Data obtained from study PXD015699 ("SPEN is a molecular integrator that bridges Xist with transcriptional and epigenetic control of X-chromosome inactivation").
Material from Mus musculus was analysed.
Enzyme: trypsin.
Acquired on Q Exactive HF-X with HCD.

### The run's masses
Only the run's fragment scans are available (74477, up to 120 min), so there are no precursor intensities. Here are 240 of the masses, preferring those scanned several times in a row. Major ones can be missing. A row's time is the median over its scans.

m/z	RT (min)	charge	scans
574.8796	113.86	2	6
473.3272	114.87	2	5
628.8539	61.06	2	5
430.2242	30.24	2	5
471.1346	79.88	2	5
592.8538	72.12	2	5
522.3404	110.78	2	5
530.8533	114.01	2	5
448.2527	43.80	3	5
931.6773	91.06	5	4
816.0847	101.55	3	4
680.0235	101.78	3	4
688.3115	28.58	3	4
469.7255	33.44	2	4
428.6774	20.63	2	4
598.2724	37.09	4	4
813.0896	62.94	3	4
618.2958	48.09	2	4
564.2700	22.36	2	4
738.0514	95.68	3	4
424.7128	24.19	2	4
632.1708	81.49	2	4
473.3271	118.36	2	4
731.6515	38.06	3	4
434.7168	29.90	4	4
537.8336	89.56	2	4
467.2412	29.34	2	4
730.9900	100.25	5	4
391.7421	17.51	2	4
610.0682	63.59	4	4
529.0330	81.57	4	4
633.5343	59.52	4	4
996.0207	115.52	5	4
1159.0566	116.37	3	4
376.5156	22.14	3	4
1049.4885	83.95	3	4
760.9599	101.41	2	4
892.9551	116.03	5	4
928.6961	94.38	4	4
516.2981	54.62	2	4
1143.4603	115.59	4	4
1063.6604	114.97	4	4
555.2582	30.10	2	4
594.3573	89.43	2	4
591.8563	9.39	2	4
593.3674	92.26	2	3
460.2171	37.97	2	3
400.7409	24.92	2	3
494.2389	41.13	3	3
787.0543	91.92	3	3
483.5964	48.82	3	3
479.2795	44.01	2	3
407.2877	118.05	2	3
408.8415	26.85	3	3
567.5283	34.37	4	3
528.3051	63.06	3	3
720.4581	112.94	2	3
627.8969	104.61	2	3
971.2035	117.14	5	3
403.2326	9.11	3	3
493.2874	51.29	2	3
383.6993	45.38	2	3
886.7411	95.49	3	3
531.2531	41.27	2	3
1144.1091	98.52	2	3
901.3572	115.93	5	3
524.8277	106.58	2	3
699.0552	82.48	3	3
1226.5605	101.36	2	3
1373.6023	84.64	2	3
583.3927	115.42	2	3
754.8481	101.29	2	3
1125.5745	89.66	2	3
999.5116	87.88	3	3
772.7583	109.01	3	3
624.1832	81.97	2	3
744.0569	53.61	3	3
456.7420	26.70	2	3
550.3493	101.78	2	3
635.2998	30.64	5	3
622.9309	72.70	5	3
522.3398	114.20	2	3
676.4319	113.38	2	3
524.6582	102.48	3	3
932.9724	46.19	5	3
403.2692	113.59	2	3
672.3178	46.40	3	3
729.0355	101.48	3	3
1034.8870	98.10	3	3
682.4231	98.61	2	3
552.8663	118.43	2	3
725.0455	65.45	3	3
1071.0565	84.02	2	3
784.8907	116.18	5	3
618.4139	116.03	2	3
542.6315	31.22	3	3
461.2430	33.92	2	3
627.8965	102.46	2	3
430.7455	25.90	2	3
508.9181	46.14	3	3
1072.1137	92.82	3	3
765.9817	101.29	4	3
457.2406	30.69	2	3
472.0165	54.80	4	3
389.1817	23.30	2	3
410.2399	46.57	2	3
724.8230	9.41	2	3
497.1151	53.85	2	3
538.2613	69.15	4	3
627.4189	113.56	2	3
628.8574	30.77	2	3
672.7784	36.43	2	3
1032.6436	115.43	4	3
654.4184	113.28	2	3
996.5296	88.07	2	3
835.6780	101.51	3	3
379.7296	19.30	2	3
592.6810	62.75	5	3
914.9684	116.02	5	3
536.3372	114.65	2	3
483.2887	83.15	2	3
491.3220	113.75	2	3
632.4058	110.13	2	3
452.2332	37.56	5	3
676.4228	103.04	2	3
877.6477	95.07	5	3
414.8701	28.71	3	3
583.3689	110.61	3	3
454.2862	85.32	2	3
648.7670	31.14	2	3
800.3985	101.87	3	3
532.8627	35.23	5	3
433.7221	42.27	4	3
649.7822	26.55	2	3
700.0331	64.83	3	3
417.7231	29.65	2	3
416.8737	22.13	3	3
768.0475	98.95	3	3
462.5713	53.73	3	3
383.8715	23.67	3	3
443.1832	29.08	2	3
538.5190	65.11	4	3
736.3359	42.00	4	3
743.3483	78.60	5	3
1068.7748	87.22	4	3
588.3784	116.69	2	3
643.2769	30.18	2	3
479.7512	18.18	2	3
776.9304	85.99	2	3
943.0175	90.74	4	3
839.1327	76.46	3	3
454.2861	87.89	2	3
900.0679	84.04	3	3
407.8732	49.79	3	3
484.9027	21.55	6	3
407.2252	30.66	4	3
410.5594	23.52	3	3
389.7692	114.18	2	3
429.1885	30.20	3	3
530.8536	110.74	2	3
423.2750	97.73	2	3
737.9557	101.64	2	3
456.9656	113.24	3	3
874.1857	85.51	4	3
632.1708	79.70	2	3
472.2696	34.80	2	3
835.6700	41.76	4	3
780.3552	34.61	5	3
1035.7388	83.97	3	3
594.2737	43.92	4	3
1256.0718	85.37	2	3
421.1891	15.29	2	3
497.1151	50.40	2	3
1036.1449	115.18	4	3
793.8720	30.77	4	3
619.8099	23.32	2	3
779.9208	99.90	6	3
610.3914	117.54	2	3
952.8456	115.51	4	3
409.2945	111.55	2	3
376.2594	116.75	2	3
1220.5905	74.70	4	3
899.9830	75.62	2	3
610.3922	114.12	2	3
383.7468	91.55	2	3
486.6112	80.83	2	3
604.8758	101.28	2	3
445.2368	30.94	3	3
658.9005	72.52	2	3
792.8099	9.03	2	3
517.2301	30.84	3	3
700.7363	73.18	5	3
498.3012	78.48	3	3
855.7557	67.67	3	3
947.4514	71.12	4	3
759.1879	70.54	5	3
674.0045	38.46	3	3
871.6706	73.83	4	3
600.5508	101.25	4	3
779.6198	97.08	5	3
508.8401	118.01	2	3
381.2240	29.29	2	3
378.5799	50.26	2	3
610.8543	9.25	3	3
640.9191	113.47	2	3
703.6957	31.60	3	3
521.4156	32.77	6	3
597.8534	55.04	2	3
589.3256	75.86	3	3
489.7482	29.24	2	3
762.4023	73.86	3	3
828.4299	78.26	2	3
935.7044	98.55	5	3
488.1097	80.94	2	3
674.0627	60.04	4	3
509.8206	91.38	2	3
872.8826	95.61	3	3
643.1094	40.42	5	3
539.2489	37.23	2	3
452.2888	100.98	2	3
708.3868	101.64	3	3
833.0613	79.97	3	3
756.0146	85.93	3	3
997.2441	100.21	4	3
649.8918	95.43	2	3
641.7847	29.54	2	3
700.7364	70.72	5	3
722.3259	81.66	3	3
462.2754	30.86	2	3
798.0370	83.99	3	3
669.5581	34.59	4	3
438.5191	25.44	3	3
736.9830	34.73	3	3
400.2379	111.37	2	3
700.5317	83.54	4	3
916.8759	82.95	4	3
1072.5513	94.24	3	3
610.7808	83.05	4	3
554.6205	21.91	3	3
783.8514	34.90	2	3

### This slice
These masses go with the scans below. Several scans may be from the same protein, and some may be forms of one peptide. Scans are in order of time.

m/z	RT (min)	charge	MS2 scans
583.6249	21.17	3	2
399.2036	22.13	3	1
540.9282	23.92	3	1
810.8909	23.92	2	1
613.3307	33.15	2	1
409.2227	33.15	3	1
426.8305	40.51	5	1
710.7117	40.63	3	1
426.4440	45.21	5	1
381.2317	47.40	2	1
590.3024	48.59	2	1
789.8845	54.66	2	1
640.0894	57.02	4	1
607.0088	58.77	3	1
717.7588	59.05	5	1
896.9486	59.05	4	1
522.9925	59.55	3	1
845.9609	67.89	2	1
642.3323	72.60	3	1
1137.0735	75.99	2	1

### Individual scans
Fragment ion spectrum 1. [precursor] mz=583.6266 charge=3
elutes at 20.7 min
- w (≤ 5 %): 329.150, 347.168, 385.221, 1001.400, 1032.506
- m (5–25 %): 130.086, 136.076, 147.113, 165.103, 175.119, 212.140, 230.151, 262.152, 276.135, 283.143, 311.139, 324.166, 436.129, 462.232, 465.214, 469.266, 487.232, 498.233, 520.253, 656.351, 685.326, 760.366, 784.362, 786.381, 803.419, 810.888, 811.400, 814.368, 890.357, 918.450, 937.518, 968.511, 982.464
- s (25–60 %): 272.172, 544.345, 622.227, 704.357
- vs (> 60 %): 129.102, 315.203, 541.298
Sequence: KTTEEKNDVLENNSK
Match probability: 99%
From: M-phase phosphoprotein 8 (Mphosph8, Q3TYA6)
Fragment annotation: y1-H2O = 129.102; y1-NH3 = 130.086; y1 = 147.113; b2-H2O = 212.140; b2 = 230.151; y4 = 462.232; b8-NH3^2+ = 465.214; y6 = 704.357; y13^2+ = 760.366; y7 = 803.419; y14^2+ = 810.888; y8 = 918.450; y9 = 1032.506

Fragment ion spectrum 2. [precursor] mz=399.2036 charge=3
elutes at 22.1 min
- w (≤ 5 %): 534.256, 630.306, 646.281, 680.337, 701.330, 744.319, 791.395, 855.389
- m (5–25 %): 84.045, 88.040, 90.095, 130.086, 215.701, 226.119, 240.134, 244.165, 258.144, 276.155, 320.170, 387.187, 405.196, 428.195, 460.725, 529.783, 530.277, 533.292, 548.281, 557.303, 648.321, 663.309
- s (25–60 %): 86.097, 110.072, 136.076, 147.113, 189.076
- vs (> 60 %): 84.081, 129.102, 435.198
Sequence: RYDLDKEEK
Match probability: 99%
From: M-phase phosphoprotein 8 (Mphosph8, Q3TYA6)
Fragment annotation: imm. E-H2O = 84.045; imm. K-NH3 = 84.081; imm. L/I = 86.097; imm. D = 88.040; y1-H2O = 129.102; y1-NH3 = 130.086; imm. Y = 136.076; y1 = 147.113; y2-H2O = 258.144; y2 = 276.155; b2 = 320.170; y3-H2O = 387.187; y3 = 405.196; b3 = 435.198; b7^2+ = 460.725; b4-H2O = 530.277; y4 = 533.292; b4 = 548.281; y5-H2O = 630.306; b5-NH3 = 646.281; y5 = 648.321; b5 = 663.309; b6 = 791.395

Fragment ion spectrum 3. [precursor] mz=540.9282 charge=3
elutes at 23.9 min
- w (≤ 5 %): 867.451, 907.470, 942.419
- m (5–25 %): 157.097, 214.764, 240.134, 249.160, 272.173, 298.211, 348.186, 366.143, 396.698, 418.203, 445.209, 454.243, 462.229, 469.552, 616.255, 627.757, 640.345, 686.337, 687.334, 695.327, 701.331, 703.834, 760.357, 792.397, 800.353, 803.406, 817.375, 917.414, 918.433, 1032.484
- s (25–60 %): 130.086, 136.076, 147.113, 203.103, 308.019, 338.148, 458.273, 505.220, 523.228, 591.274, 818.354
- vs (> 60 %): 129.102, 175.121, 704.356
Relative to scan 1, the neutral mass is about 128.10 Da lighter. Shared peaks include that scan's y1, y4, y6, y9 and y13^2+.
Sequence: TTEEKNDVLENNSK
Match probability: 99%
From: M-phase phosphoprotein 8 (Mphosph8, Q3TYA6)
Fragment annotation: y1-H2O = 129.102; y1-NH3 = 130.086; y1 = 147.113; b2 = 203.103; y3 = 348.186; y4-NH3 = 445.209; y4 = 462.229; y5 = 591.274; y6-H2O = 686.337; y6-NH3 = 687.334; y12-NH3^2+ = 701.331; y6 = 704.356; y13^2+ = 760.357; b7-H2O = 800.353; b7 = 818.354; b8 = 917.414; y9 = 1032.484

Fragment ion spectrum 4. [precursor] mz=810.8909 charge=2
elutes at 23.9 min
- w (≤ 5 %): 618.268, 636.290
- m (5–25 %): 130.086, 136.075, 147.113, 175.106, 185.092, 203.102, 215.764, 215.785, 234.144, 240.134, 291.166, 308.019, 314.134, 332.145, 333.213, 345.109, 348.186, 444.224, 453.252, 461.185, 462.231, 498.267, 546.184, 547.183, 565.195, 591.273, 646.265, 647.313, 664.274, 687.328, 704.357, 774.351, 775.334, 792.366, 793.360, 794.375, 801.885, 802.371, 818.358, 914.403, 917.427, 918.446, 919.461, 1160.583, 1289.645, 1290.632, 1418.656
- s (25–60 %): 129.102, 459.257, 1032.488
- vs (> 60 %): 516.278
Same neutral mass as scan 3, in a different charge state and at about the same time. Shared peaks include that scan's b7, b8, y1, y3, y4, y5, y6 and y9.
Sequence: TTEEKNDVLENNSK
Match probability: 99%
From: M-phase phosphoprotein 8 (Mphosph8, Q3TYA6)
Fragment annotation: y1-H2O = 129.102; y1-NH3 = 130.086; y1 = 147.113; a2 = 175.106; b2-H2O = 185.092; b2 = 203.102; y2 = 234.144; b3-H2O = 314.134; b3 = 332.145; y3 = 348.186; y4-H2O = 444.224; b4 = 461.185; y4 = 462.231; y5 = 591.273; y6-NH3 = 687.328; y6 = 704.357; precursor-H2O^2+ = 801.885; precursor-NH3^2+ = 802.371; b7 = 818.358; b8 = 917.427; y8 = 918.446; y9 = 1032.488; y10 = 1160.583; y11 = 1289.645; y12 = 1418.656

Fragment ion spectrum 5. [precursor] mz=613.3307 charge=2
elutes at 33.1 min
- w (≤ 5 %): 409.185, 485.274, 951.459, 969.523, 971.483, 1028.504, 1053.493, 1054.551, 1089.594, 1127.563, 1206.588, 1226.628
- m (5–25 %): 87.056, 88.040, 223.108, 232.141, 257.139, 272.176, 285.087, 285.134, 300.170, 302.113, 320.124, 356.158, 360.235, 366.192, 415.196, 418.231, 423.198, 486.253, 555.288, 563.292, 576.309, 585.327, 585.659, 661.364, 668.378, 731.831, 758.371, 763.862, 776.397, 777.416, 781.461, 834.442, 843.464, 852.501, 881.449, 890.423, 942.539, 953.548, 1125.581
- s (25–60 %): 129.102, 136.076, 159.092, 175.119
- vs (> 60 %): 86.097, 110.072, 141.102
Sequence: NGTTALIHAAEK
Match probability: 99%
From: M-phase phosphoprotein 8 (Mphosph8, Q3TYA6)
Fragment annotation: imm. L/I = 86.097; a1 = 87.056; imm. H = 110.072; y1-H2O = 129.102; b4-H2O = 356.158; HAAE internal = 409.185; y4 = 418.231; y5 = 555.288; y6 = 668.378; y7 = 781.461; y8 = 852.501; y9 = 953.548

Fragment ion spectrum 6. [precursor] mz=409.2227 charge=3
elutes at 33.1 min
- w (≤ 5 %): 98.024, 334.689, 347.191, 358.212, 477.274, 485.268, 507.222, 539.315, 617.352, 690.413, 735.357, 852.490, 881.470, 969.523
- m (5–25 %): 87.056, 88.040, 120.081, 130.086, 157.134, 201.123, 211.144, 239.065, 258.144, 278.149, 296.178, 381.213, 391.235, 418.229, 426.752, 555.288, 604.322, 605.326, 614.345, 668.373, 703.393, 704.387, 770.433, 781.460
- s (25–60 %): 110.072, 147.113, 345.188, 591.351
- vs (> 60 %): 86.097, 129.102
The same neutral mass as scan 5, at another charge and at about the same time. Recurring here: that scan's y4, y5, y6, y7 and y8.
Sequence: NGTTALIHAAEK
Match probability: 99%
From: M-phase phosphoprotein 8 (Mphosph8, Q3TYA6)
Fragment annotation: imm. L/I = 86.097; a1 = 87.056; imm. H = 110.072; y1-H2O = 129.102; y1-NH3 = 130.086; y1 = 147.113; y2-H2O = 258.144; y5^2+ = 278.149; y6^2+ = 334.689; y3 = 347.191; y7^2+ = 391.235; y4 = 418.229; y8^2+ = 426.752; y9^2+ = 477.274; y5 = 555.288; y6 = 668.373; y7 = 781.460; y8 = 852.490

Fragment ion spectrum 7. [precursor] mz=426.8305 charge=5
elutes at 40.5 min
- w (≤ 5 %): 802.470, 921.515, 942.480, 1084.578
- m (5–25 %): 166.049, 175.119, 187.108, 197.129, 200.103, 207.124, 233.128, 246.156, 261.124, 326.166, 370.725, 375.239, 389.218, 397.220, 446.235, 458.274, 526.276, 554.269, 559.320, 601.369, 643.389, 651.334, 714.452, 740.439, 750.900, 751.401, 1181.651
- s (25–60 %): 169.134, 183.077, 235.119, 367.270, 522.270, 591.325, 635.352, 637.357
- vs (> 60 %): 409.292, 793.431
Sequence: AQPVPHYGVPYKPHIAEAR
Match probability: 99%
From: Targeting protein for Xklp2 (Tpx2, A2APB8)
Fragment annotation: y1 = 175.119; b2-NH3 = 183.077; b2 = 200.103; y2 = 246.156; PYK internal = 389.218; y7^2+ = 397.220; y4 = 446.235; YKPH internal = 526.276; PHYGV internal = 554.269; y5 = 559.320; y10^2+ = 591.325; y13^2+ = 750.900; y13^2+ iso1 = 751.401; y7 = 793.431; y10 = 1181.651

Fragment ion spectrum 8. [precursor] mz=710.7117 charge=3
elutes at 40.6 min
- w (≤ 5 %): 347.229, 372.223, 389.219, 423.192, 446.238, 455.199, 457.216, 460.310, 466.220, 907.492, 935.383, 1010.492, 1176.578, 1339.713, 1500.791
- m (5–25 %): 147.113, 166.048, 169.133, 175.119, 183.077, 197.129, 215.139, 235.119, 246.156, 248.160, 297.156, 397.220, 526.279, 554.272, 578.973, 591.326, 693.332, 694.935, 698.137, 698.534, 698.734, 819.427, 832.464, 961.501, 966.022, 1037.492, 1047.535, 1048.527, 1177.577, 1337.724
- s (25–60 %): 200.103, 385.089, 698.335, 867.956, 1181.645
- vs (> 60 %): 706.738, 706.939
The same neutral mass as scan 7, in a different charge state and at about the same time. The peaks in common include that scan's b2, y1, y2, y4, y7^2+, y10 and y10^2+.
Sequence: AQPVPHYGVPYKPHIAEAR
Match probability: 99%
From: Targeting protein for Xklp2 (Tpx2, A2APB8)
Fragment annotation: y1 = 175.119; b2-NH3 = 183.077; b2 = 200.103; y2 = 246.156; b3 = 297.156; PYK internal = 389.219; y7^2+ = 397.220; y4 = 446.238; YKPH internal = 526.279; PHYGV internal = 554.272; y10^2+ = 591.326; y14^2+ = 819.427; y15^2+ = 867.956; y17^2+ = 966.022; y10 = 1181.645; y13 = 1500.791
Likely interfering peptide: EIESEEQNLVTK (2+), giving y1 = 147.113; y2 = 248.160; y3 = 347.229; y4 = 460.310; y9 = 1047.535; y10 = 1176.578

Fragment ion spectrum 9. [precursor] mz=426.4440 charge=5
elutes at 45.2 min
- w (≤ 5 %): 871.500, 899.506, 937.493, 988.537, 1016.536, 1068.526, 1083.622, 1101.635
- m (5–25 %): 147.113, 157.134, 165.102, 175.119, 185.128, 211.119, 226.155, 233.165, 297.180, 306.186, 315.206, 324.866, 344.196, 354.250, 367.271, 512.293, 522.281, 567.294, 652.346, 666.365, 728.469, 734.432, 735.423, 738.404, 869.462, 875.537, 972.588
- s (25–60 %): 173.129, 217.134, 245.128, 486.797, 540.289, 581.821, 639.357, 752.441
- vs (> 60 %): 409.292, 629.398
Sequence: ARPNTVIFQEPFVPKKEK
Match probability: 99%
From: Targeting protein for Xklp2 (Tpx2, A2APB8)
Fragment annotation: y1 = 147.113; b2-NH3 = 211.119; PF-CO internal = 217.134; PK internal = 226.155; PF internal = 245.128; y5^2+ = 315.206; y8^3+ = 324.866; PFV internal = 344.196; PKK internal = 354.250; y8^2+ = 486.797; a5 = 512.293; b5-H2O = 522.281; b5 = 540.289; y5 = 629.398; b6 = 639.357; y6 = 728.469; b7-H2O = 734.432; b7 = 752.441; y7 = 875.537; b8 = 899.506; y8 = 972.588; y9-H2O = 1083.622; y9 = 1101.635

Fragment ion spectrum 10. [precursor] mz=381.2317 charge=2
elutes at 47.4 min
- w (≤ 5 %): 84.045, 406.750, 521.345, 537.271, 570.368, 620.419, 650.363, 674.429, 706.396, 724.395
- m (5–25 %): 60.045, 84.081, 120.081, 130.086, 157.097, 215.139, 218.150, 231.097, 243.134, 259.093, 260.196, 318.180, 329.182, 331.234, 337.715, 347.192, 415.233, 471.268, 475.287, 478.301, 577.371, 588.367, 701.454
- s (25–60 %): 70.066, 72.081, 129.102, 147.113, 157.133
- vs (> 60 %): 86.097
Sequence: SPVFALK
Match probability: 99%
From: Targeting protein for Xklp2 (Tpx2, A2APB8)
Fragment annotation: a1 = 60.045; imm. P = 70.066; imm. V = 72.081; imm. K-NH3 = 84.081; imm. L/I = 86.097; imm. F = 120.081; y1-H2O = 129.102; y1-NH3 = 130.086; y1 = 147.113; a2 = 157.097; y2 = 260.196; VFA internal = 318.180; y3 = 331.234; y6^2+ = 337.715; PVFA internal = 415.233; y4 = 478.301; y5 = 577.371; y6 = 674.429
Likely interfering peptide: AIEELLKEAK (3+), giving y2 = 218.150; y3 = 347.192; y4 = 475.287; y5 = 588.367; y6 = 701.454

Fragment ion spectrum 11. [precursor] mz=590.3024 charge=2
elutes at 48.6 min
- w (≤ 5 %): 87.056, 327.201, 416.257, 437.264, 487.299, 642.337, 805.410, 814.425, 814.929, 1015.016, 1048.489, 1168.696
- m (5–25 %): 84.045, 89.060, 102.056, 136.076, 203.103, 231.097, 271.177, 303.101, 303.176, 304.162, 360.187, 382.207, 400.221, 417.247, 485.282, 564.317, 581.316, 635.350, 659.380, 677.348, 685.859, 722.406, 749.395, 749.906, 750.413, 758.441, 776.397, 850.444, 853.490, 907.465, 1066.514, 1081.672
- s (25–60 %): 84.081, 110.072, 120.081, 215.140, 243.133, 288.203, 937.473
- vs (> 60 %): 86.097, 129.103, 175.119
Sequence: LESTNAFLER
Match probability: 99%
From: M-phase phosphoprotein 8 (Mphosph8, Q3TYA6)
Fragment annotation: imm. E-H2O = 84.045; imm. L/I = 86.097; imm. N = 87.056; imm. E = 102.056; imm. F = 120.081; y1 = 175.119; a2 = 215.140; b2 = 243.133; y2 = 304.162; y3-NH3 = 400.221; y3 = 417.247; y4 = 564.317; y5 = 635.350; y6 = 749.395; y7 = 850.444; y8 = 937.473; y9 = 1066.514

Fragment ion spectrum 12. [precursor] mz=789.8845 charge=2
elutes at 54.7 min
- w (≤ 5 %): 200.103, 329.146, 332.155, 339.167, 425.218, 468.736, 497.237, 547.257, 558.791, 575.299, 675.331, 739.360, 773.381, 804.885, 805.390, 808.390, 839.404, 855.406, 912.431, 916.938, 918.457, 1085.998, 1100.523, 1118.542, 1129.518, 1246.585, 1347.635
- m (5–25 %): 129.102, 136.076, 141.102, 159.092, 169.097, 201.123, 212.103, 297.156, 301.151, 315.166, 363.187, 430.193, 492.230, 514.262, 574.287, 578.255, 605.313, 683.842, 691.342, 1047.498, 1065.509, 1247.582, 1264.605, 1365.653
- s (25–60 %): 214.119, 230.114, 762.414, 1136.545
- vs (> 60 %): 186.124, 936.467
Sequence: NVTQAEPFSLETDK
Match probability: 99%
From: Targeting protein for Xklp2 (Tpx2, A2APB8)
Fragment annotation: y1-H2O = 129.102; a2 = 186.124; QA internal = 200.103; VT internal = 201.123; TQ-H2O internal = 212.103; b2 = 214.119; TQ internal = 230.114; b3-H2O = 297.156; TQA internal = 301.151; b3 = 315.166; QAE internal = 329.146; y3 = 363.187; b4-H2O = 425.218; TQAE internal = 430.193; y8^2+ = 468.736; y4 = 492.230; b5-NH3 = 497.237; b5 = 514.262; PFSLE internal = 574.287; y5 = 605.313; PFSLET internal = 675.331; y8-H2O = 918.457; y8 = 936.467; y9-H2O = 1047.498; y9 = 1065.509; y10-H2O = 1118.542; y10 = 1136.545; y11-H2O = 1246.585; y11-NH3 = 1247.582; y11 = 1264.605; y12-H2O = 1347.635; y12 = 1365.653

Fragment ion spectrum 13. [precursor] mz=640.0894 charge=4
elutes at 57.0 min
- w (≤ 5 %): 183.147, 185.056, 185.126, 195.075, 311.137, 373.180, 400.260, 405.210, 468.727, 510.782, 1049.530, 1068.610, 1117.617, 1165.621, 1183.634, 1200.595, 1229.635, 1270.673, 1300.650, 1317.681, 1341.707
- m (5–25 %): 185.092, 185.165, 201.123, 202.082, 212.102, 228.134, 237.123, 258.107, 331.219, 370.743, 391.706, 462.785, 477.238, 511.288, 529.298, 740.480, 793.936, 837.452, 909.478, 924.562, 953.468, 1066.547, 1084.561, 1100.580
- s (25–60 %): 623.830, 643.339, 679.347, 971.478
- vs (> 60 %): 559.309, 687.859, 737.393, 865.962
Sequence: KSLAENPSGSLVQEPFQLATERR
Match probability: 99%
From: Targeting protein for Xklp2 (Tpx2, A2APB8)
Fragment annotation: PS internal = 185.092; SL internal = 201.123; NP internal = 212.102; VQ internal = 228.134; QE internal = 258.107; y2 = 331.219; b8-H2O^2+ = 405.210; b10-H2O^2+ = 477.238; y8^2+ = 510.782; b5-H2O = 511.288; b5 = 529.298; y9^2+ = 559.309; y10^2+ = 623.830; b6 = 643.339; y11-NH3^2+ = 679.347; y11^2+ = 687.859; y12^2+ = 737.393; y13^2+ = 793.936; y14^2+ = 837.452; y15^2+ = 865.962; y16^2+ = 909.478; b10-H2O = 953.468; b10 = 971.478; b11-H2O = 1066.547; b11 = 1084.561; y9-NH3 = 1100.580; y9 = 1117.617; b12-H2O = 1165.621; b12 = 1183.634; y10-NH3 = 1229.635
Likely interfering peptide: NSSPSISPNTSFASDGSPSPLGGIKR (4+), giving b2 = 202.082; y7 = 740.480; y9 = 924.562; y11 = 1068.610; y13 = 1270.673; y14 = 1341.707

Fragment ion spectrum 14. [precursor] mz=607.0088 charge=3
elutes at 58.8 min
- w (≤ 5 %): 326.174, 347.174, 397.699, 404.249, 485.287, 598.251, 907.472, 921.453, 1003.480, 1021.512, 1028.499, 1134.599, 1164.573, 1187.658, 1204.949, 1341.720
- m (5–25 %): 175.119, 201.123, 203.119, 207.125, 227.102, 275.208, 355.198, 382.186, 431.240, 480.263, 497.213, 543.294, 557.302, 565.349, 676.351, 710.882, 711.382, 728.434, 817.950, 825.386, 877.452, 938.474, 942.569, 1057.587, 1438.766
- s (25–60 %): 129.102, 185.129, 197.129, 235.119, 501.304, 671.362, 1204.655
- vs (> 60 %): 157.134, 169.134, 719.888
Sequence: ALPVPHFDTINLPEKK
Match probability: 99%
From: Targeting protein for Xklp2 (Tpx2, A2APB8)
Fragment annotation: y1-H2O = 129.102; a2 = 157.134; PV-CO internal = 169.134; b2 = 185.129; PV internal = 197.129; PH-CO internal = 207.125; PE internal = 227.102; PH internal = 235.119; y2 = 275.208; PEK internal = 355.198; PHF internal = 382.186; y3 = 404.249; PVPH internal = 431.240; PHFD internal = 497.213; y4 = 501.304; y11^2+ = 671.362; y12-H2O^2+ = 710.882; y12-NH3^2+ = 711.382; y12^2+ = 719.888; y6 = 728.434; y14^2+ = 817.950; b8 = 877.452; y8 = 942.569; y9 = 1057.587; y10 = 1204.655; y11 = 1341.720; y12 = 1438.766

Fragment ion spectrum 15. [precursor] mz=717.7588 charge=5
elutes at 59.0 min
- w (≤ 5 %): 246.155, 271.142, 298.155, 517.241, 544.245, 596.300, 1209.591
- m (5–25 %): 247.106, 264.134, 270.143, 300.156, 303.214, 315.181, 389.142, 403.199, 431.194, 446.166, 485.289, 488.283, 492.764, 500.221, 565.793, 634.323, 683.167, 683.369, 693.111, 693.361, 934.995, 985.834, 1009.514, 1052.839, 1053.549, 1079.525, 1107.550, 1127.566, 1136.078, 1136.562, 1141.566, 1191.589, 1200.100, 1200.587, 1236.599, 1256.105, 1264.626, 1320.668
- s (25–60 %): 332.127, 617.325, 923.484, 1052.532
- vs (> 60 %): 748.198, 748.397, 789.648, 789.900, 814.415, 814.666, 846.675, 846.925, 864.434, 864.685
Sequence: MAEVEAWKLQQLEEVRQQEEEQQKEELAR
Match probability: 90%
From: Targeting protein for Xklp2 (Tpx2, A2APB8)
Fragment annotation: y2 = 246.155; y5-H2O^2+ = 300.156; b3 = 332.127; a4 = 403.199; b4 = 431.194; y4 = 488.283; y8-NH3^2+ = 492.764; y9^2+ = 565.793; y5 = 617.325; y22^3+ = 923.484; y17^2+ = 1079.525; y18-NH3^2+ = 1127.566; y18^2+ = 1136.078; y19-NH3^2+ = 1191.589; y19^2+ = 1200.100; y21^2+ = 1320.668

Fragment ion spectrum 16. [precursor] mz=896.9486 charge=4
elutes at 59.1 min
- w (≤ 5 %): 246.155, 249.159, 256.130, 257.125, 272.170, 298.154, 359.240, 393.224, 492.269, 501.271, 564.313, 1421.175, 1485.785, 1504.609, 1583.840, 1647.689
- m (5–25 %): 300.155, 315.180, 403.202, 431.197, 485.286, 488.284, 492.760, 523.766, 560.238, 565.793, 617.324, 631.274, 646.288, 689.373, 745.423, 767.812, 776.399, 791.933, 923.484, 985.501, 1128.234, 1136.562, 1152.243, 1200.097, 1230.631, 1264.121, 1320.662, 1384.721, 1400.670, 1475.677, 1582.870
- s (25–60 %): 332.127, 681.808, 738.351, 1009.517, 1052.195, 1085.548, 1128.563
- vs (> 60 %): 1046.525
The same neutral mass as scan 15, at another charge and at about the same time. Shared peaks include scan 15's b4, y2, y4, y5, y9^2+, y19^2+, y21^2+ and y22^3+.
Sequence: MAEVEAWKLQQLEEVRQQEEEQQKEELAR
Match probability: 99%
From: Targeting protein for Xklp2 (Tpx2, A2APB8)
Fragment annotation: y2 = 246.155; AEV internal = 300.155; b3 = 332.127; y3 = 359.240; a4 = 403.202; b4 = 431.197; y4 = 488.284; y8-H2O^2+ = 492.269; y8-NH3^2+ = 492.760; y8^2+ = 501.271; b5 = 560.238; y9^2+ = 565.793; y5 = 617.324; b6 = 631.274; y6 = 745.423; y22^3+ = 923.484; y23^3+ = 985.501; y25^3+ = 1052.195; y27^3+ = 1128.234; y27^3+ iso1 = 1128.563; y19^2+ = 1200.097; y20^2+ = 1264.121; y21^2+ = 1320.662; y22^2+ = 1384.721

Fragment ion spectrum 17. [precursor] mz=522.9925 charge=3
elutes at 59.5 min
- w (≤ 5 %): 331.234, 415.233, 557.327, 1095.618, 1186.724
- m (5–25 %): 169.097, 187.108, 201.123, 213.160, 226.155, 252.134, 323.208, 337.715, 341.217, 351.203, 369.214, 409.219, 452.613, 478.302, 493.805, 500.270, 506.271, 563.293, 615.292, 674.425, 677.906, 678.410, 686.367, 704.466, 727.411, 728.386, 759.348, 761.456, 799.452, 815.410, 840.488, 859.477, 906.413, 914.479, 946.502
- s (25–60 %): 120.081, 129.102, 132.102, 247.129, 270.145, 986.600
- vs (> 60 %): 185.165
Compared with scan 10, the neutral mass is about 805.51 Da heavier. Shared peaks include scan 10's y3, y4, y6 and y6^2+.
Sequence: VIPATVPKSPVFALK
Match probability: 99%
From: Targeting protein for Xklp2 (Tpx2, A2APB8)
Fragment annotation: imm. F = 120.081; y1-H2O = 129.102; a2 = 185.165; b2 = 213.160; PAT-H2O internal = 252.134; PAT internal = 270.145; y3 = 331.234; y6^2+ = 337.715; PATV internal = 369.214; PVFA internal = 415.233; y4 = 478.302; y9^2+ = 493.805; y6 = 674.425; y13^2+ = 677.906; y13^2+ iso1 = 678.410; y7 = 761.456; y9 = 986.600; y11 = 1186.724
Likely interfering peptide: VSIKEELDI (2+), giving y1 = 132.102; b2 = 187.108; y2 = 247.129; b5 = 557.327; b6 = 686.367; b7 = 799.452; y7 = 859.477; b8 = 914.479

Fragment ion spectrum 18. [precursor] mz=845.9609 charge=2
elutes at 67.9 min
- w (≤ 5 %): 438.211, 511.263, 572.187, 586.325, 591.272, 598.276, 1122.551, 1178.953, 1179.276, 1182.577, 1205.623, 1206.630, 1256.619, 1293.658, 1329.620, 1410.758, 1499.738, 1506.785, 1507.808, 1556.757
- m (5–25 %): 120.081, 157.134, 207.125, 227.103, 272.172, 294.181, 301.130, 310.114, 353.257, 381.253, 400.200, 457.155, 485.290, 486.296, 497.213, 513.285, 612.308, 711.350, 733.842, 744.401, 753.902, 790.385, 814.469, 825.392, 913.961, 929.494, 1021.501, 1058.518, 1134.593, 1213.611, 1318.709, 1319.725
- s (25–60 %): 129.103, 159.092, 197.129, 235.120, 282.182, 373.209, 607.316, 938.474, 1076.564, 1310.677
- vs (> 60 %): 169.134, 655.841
Compared with scan 14, this peptide measures about 128.10 Da lighter. Moved by the same mass, divided by the ion's charge: scan 14's y4 to 373.209 (y3 here), y8 to 814.469 (y7 here), y9 to 929.494 (y8 here), y10 to 1076.564 (y9 here), y11^2+ to 607.316 (y10^2+ here).
Sequence: ALPVPHFDTINLPEK
Match probability: 99%
From: Targeting protein for Xklp2 (Tpx2, A2APB8)
Fragment annotation: imm. F = 120.081; y1-H2O = 129.103; a2 = 157.134; PV-CO internal = 169.134; PV internal = 197.129; PH-CO internal = 207.125; PE internal = 227.103; PH internal = 235.120; b3 = 282.182; PVP internal = 294.181; a4 = 353.257; y3 = 373.209; b4 = 381.253; y4 = 486.296; PHFD internal = 497.213; y10^2+ = 607.316; y11^2+ = 655.841; PHFDTI internal = 711.350; y13^2+ = 753.902; y7 = 814.469; y8 = 929.494; y9 = 1076.564; b11 = 1205.623; b11 iso1 = 1206.630; y11-NH3 = 1293.658; y11 = 1310.677; b12 = 1318.709; y13 = 1506.785

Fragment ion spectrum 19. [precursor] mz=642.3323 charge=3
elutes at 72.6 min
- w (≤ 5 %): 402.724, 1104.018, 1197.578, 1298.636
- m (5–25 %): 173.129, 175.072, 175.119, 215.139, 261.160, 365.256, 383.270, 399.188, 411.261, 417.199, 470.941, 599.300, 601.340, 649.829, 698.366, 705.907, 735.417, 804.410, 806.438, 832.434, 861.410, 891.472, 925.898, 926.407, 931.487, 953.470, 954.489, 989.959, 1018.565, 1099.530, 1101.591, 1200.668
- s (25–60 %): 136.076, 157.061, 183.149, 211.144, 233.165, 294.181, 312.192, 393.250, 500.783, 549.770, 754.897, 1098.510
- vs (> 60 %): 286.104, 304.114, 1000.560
Sequence: SSELPLTVPVS(+79.97)PKFSTR
Match probability: 98%
From: Targeting protein for Xklp2 (Tpx2, A2APB8)
Fragment annotation: b2-H2O = 157.061; b2 = 175.072; y1 = 175.119; LP-CO internal = 183.149; LP internal = 211.144; LT internal = 215.139; b3-H2O = 286.104; PLT-H2O internal = 294.181; b3 = 304.114; PLT internal = 312.192; b4-H2O = 399.188; y7-H3PO4^2+ = 402.724; PLTV internal = 411.261; b4 = 417.199; y9-H3PO4^2+ = 500.783; y9^2+ = 549.770; y10^2+ = 599.300; y11^2+ = 649.829; y13-H3PO4^2+ = 705.907; y6 = 735.417; y13^2+ = 754.897; y9-H3PO4 = 1000.560; y11-H3PO4 = 1200.668; y11 = 1298.636

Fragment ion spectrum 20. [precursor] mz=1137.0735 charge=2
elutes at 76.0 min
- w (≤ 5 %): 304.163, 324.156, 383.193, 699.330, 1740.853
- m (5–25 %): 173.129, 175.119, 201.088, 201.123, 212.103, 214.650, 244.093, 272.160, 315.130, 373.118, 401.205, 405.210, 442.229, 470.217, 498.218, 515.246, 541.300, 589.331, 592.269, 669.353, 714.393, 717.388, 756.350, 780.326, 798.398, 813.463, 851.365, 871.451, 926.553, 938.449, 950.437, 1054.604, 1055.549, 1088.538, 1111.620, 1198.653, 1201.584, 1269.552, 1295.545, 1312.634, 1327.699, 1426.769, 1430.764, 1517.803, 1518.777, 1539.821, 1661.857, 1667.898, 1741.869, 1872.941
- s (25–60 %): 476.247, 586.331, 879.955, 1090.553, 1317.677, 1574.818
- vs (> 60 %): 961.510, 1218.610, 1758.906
Sequence: SLAENPSGSLVQEPFQLATER
Match probability: 99%
From: Targeting protein for Xklp2 (Tpx2, A2APB8)
Fragment annotation: a2 = 173.129; y1 = 175.119; AE internal = 201.088; b2 = 201.123; NP internal = 212.103; EN internal = 244.093; b3 = 272.160; y2 = 304.163; AEN internal = 315.130; b4-H2O = 383.193; b4 = 401.205; y3 = 405.210; PSGSL internal = 442.229; y4 = 476.247; b5-NH3 = 498.218; b5 = 515.246; PSGSLV internal = 541.300; y5 = 589.331; b7 = 699.330; y6 = 717.388; b8 = 756.350; y16^2+ = 879.955; y8 = 961.510; y9 = 1090.553; y10-NH3 = 1201.584; y10 = 1218.610; b13 = 1312.634; y11 = 1317.677; y12 = 1430.764; y13 = 1517.803; y14 = 1574.818; y15 = 1661.857; y16-NH3 = 1741.869; y16 = 1758.906; y17 = 1872.941

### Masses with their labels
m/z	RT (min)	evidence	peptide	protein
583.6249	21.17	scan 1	KTTEEKNDVLENNSK	Mphosph8
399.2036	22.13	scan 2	RYDLDKEEK	Mphosph8
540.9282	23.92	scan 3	TTEEKNDVLENNSK	Mphosph8
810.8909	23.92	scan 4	TTEEKNDVLENNSK	Mphosph8
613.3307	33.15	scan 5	NGTTALIHAAEK	Mphosph8
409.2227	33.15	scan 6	NGTTALIHAAEK	Mphosph8
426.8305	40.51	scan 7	AQPVPHYGVPYKPHIAEAR	Tpx2
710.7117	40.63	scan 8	AQPVPHYGVPYKPHIAEAR	Tpx2
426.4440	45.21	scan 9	ARPNTVIFQEPFVPKKEK	Tpx2
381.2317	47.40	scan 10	SPVFALK	Tpx2
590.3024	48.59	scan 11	LESTNAFLER	Mphosph8
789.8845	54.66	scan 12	NVTQAEPFSLETDK	Tpx2
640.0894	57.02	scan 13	KSLAENPSGSLVQEPFQLATERR	Tpx2
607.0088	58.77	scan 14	ALPVPHFDTINLPEKK	Tpx2
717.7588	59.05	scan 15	MAEVEAWKLQQLEEVRQQEEEQQKEELAR	Tpx2
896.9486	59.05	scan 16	MAEVEAWKLQQLEEVRQQEEEQQKEELAR	Tpx2
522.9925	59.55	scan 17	VIPATVPKSPVFALK	Tpx2
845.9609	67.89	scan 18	ALPVPHFDTINLPEK	Tpx2
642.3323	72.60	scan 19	SSELPLTVPVS(+79.97)PKFSTR	Tpx2
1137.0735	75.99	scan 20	SLAENPSGSLVQEPFQLATER	Tpx2

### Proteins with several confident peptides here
- Scans 1, 2, 3, 4, 5, 6 and 11: 5 peptides of M-phase phosphoprotein 8 (Mphosph8, Q3TYA6). These scans cover residues 346-355, 421-429, 452-466 and 631-642 of its 858 residues.
- Scans 7, 8, 9, 10, 12, 13, 14, 15, 16, 17, 18, 19 and 20: 11 peptides of Targeting protein for Xklp2 (Tpx2, A2APB8). These scans cover residues 478-492, 512-530, 567-582, 585-598, 626-666, 677-705 and 727-743 of its 745 residues.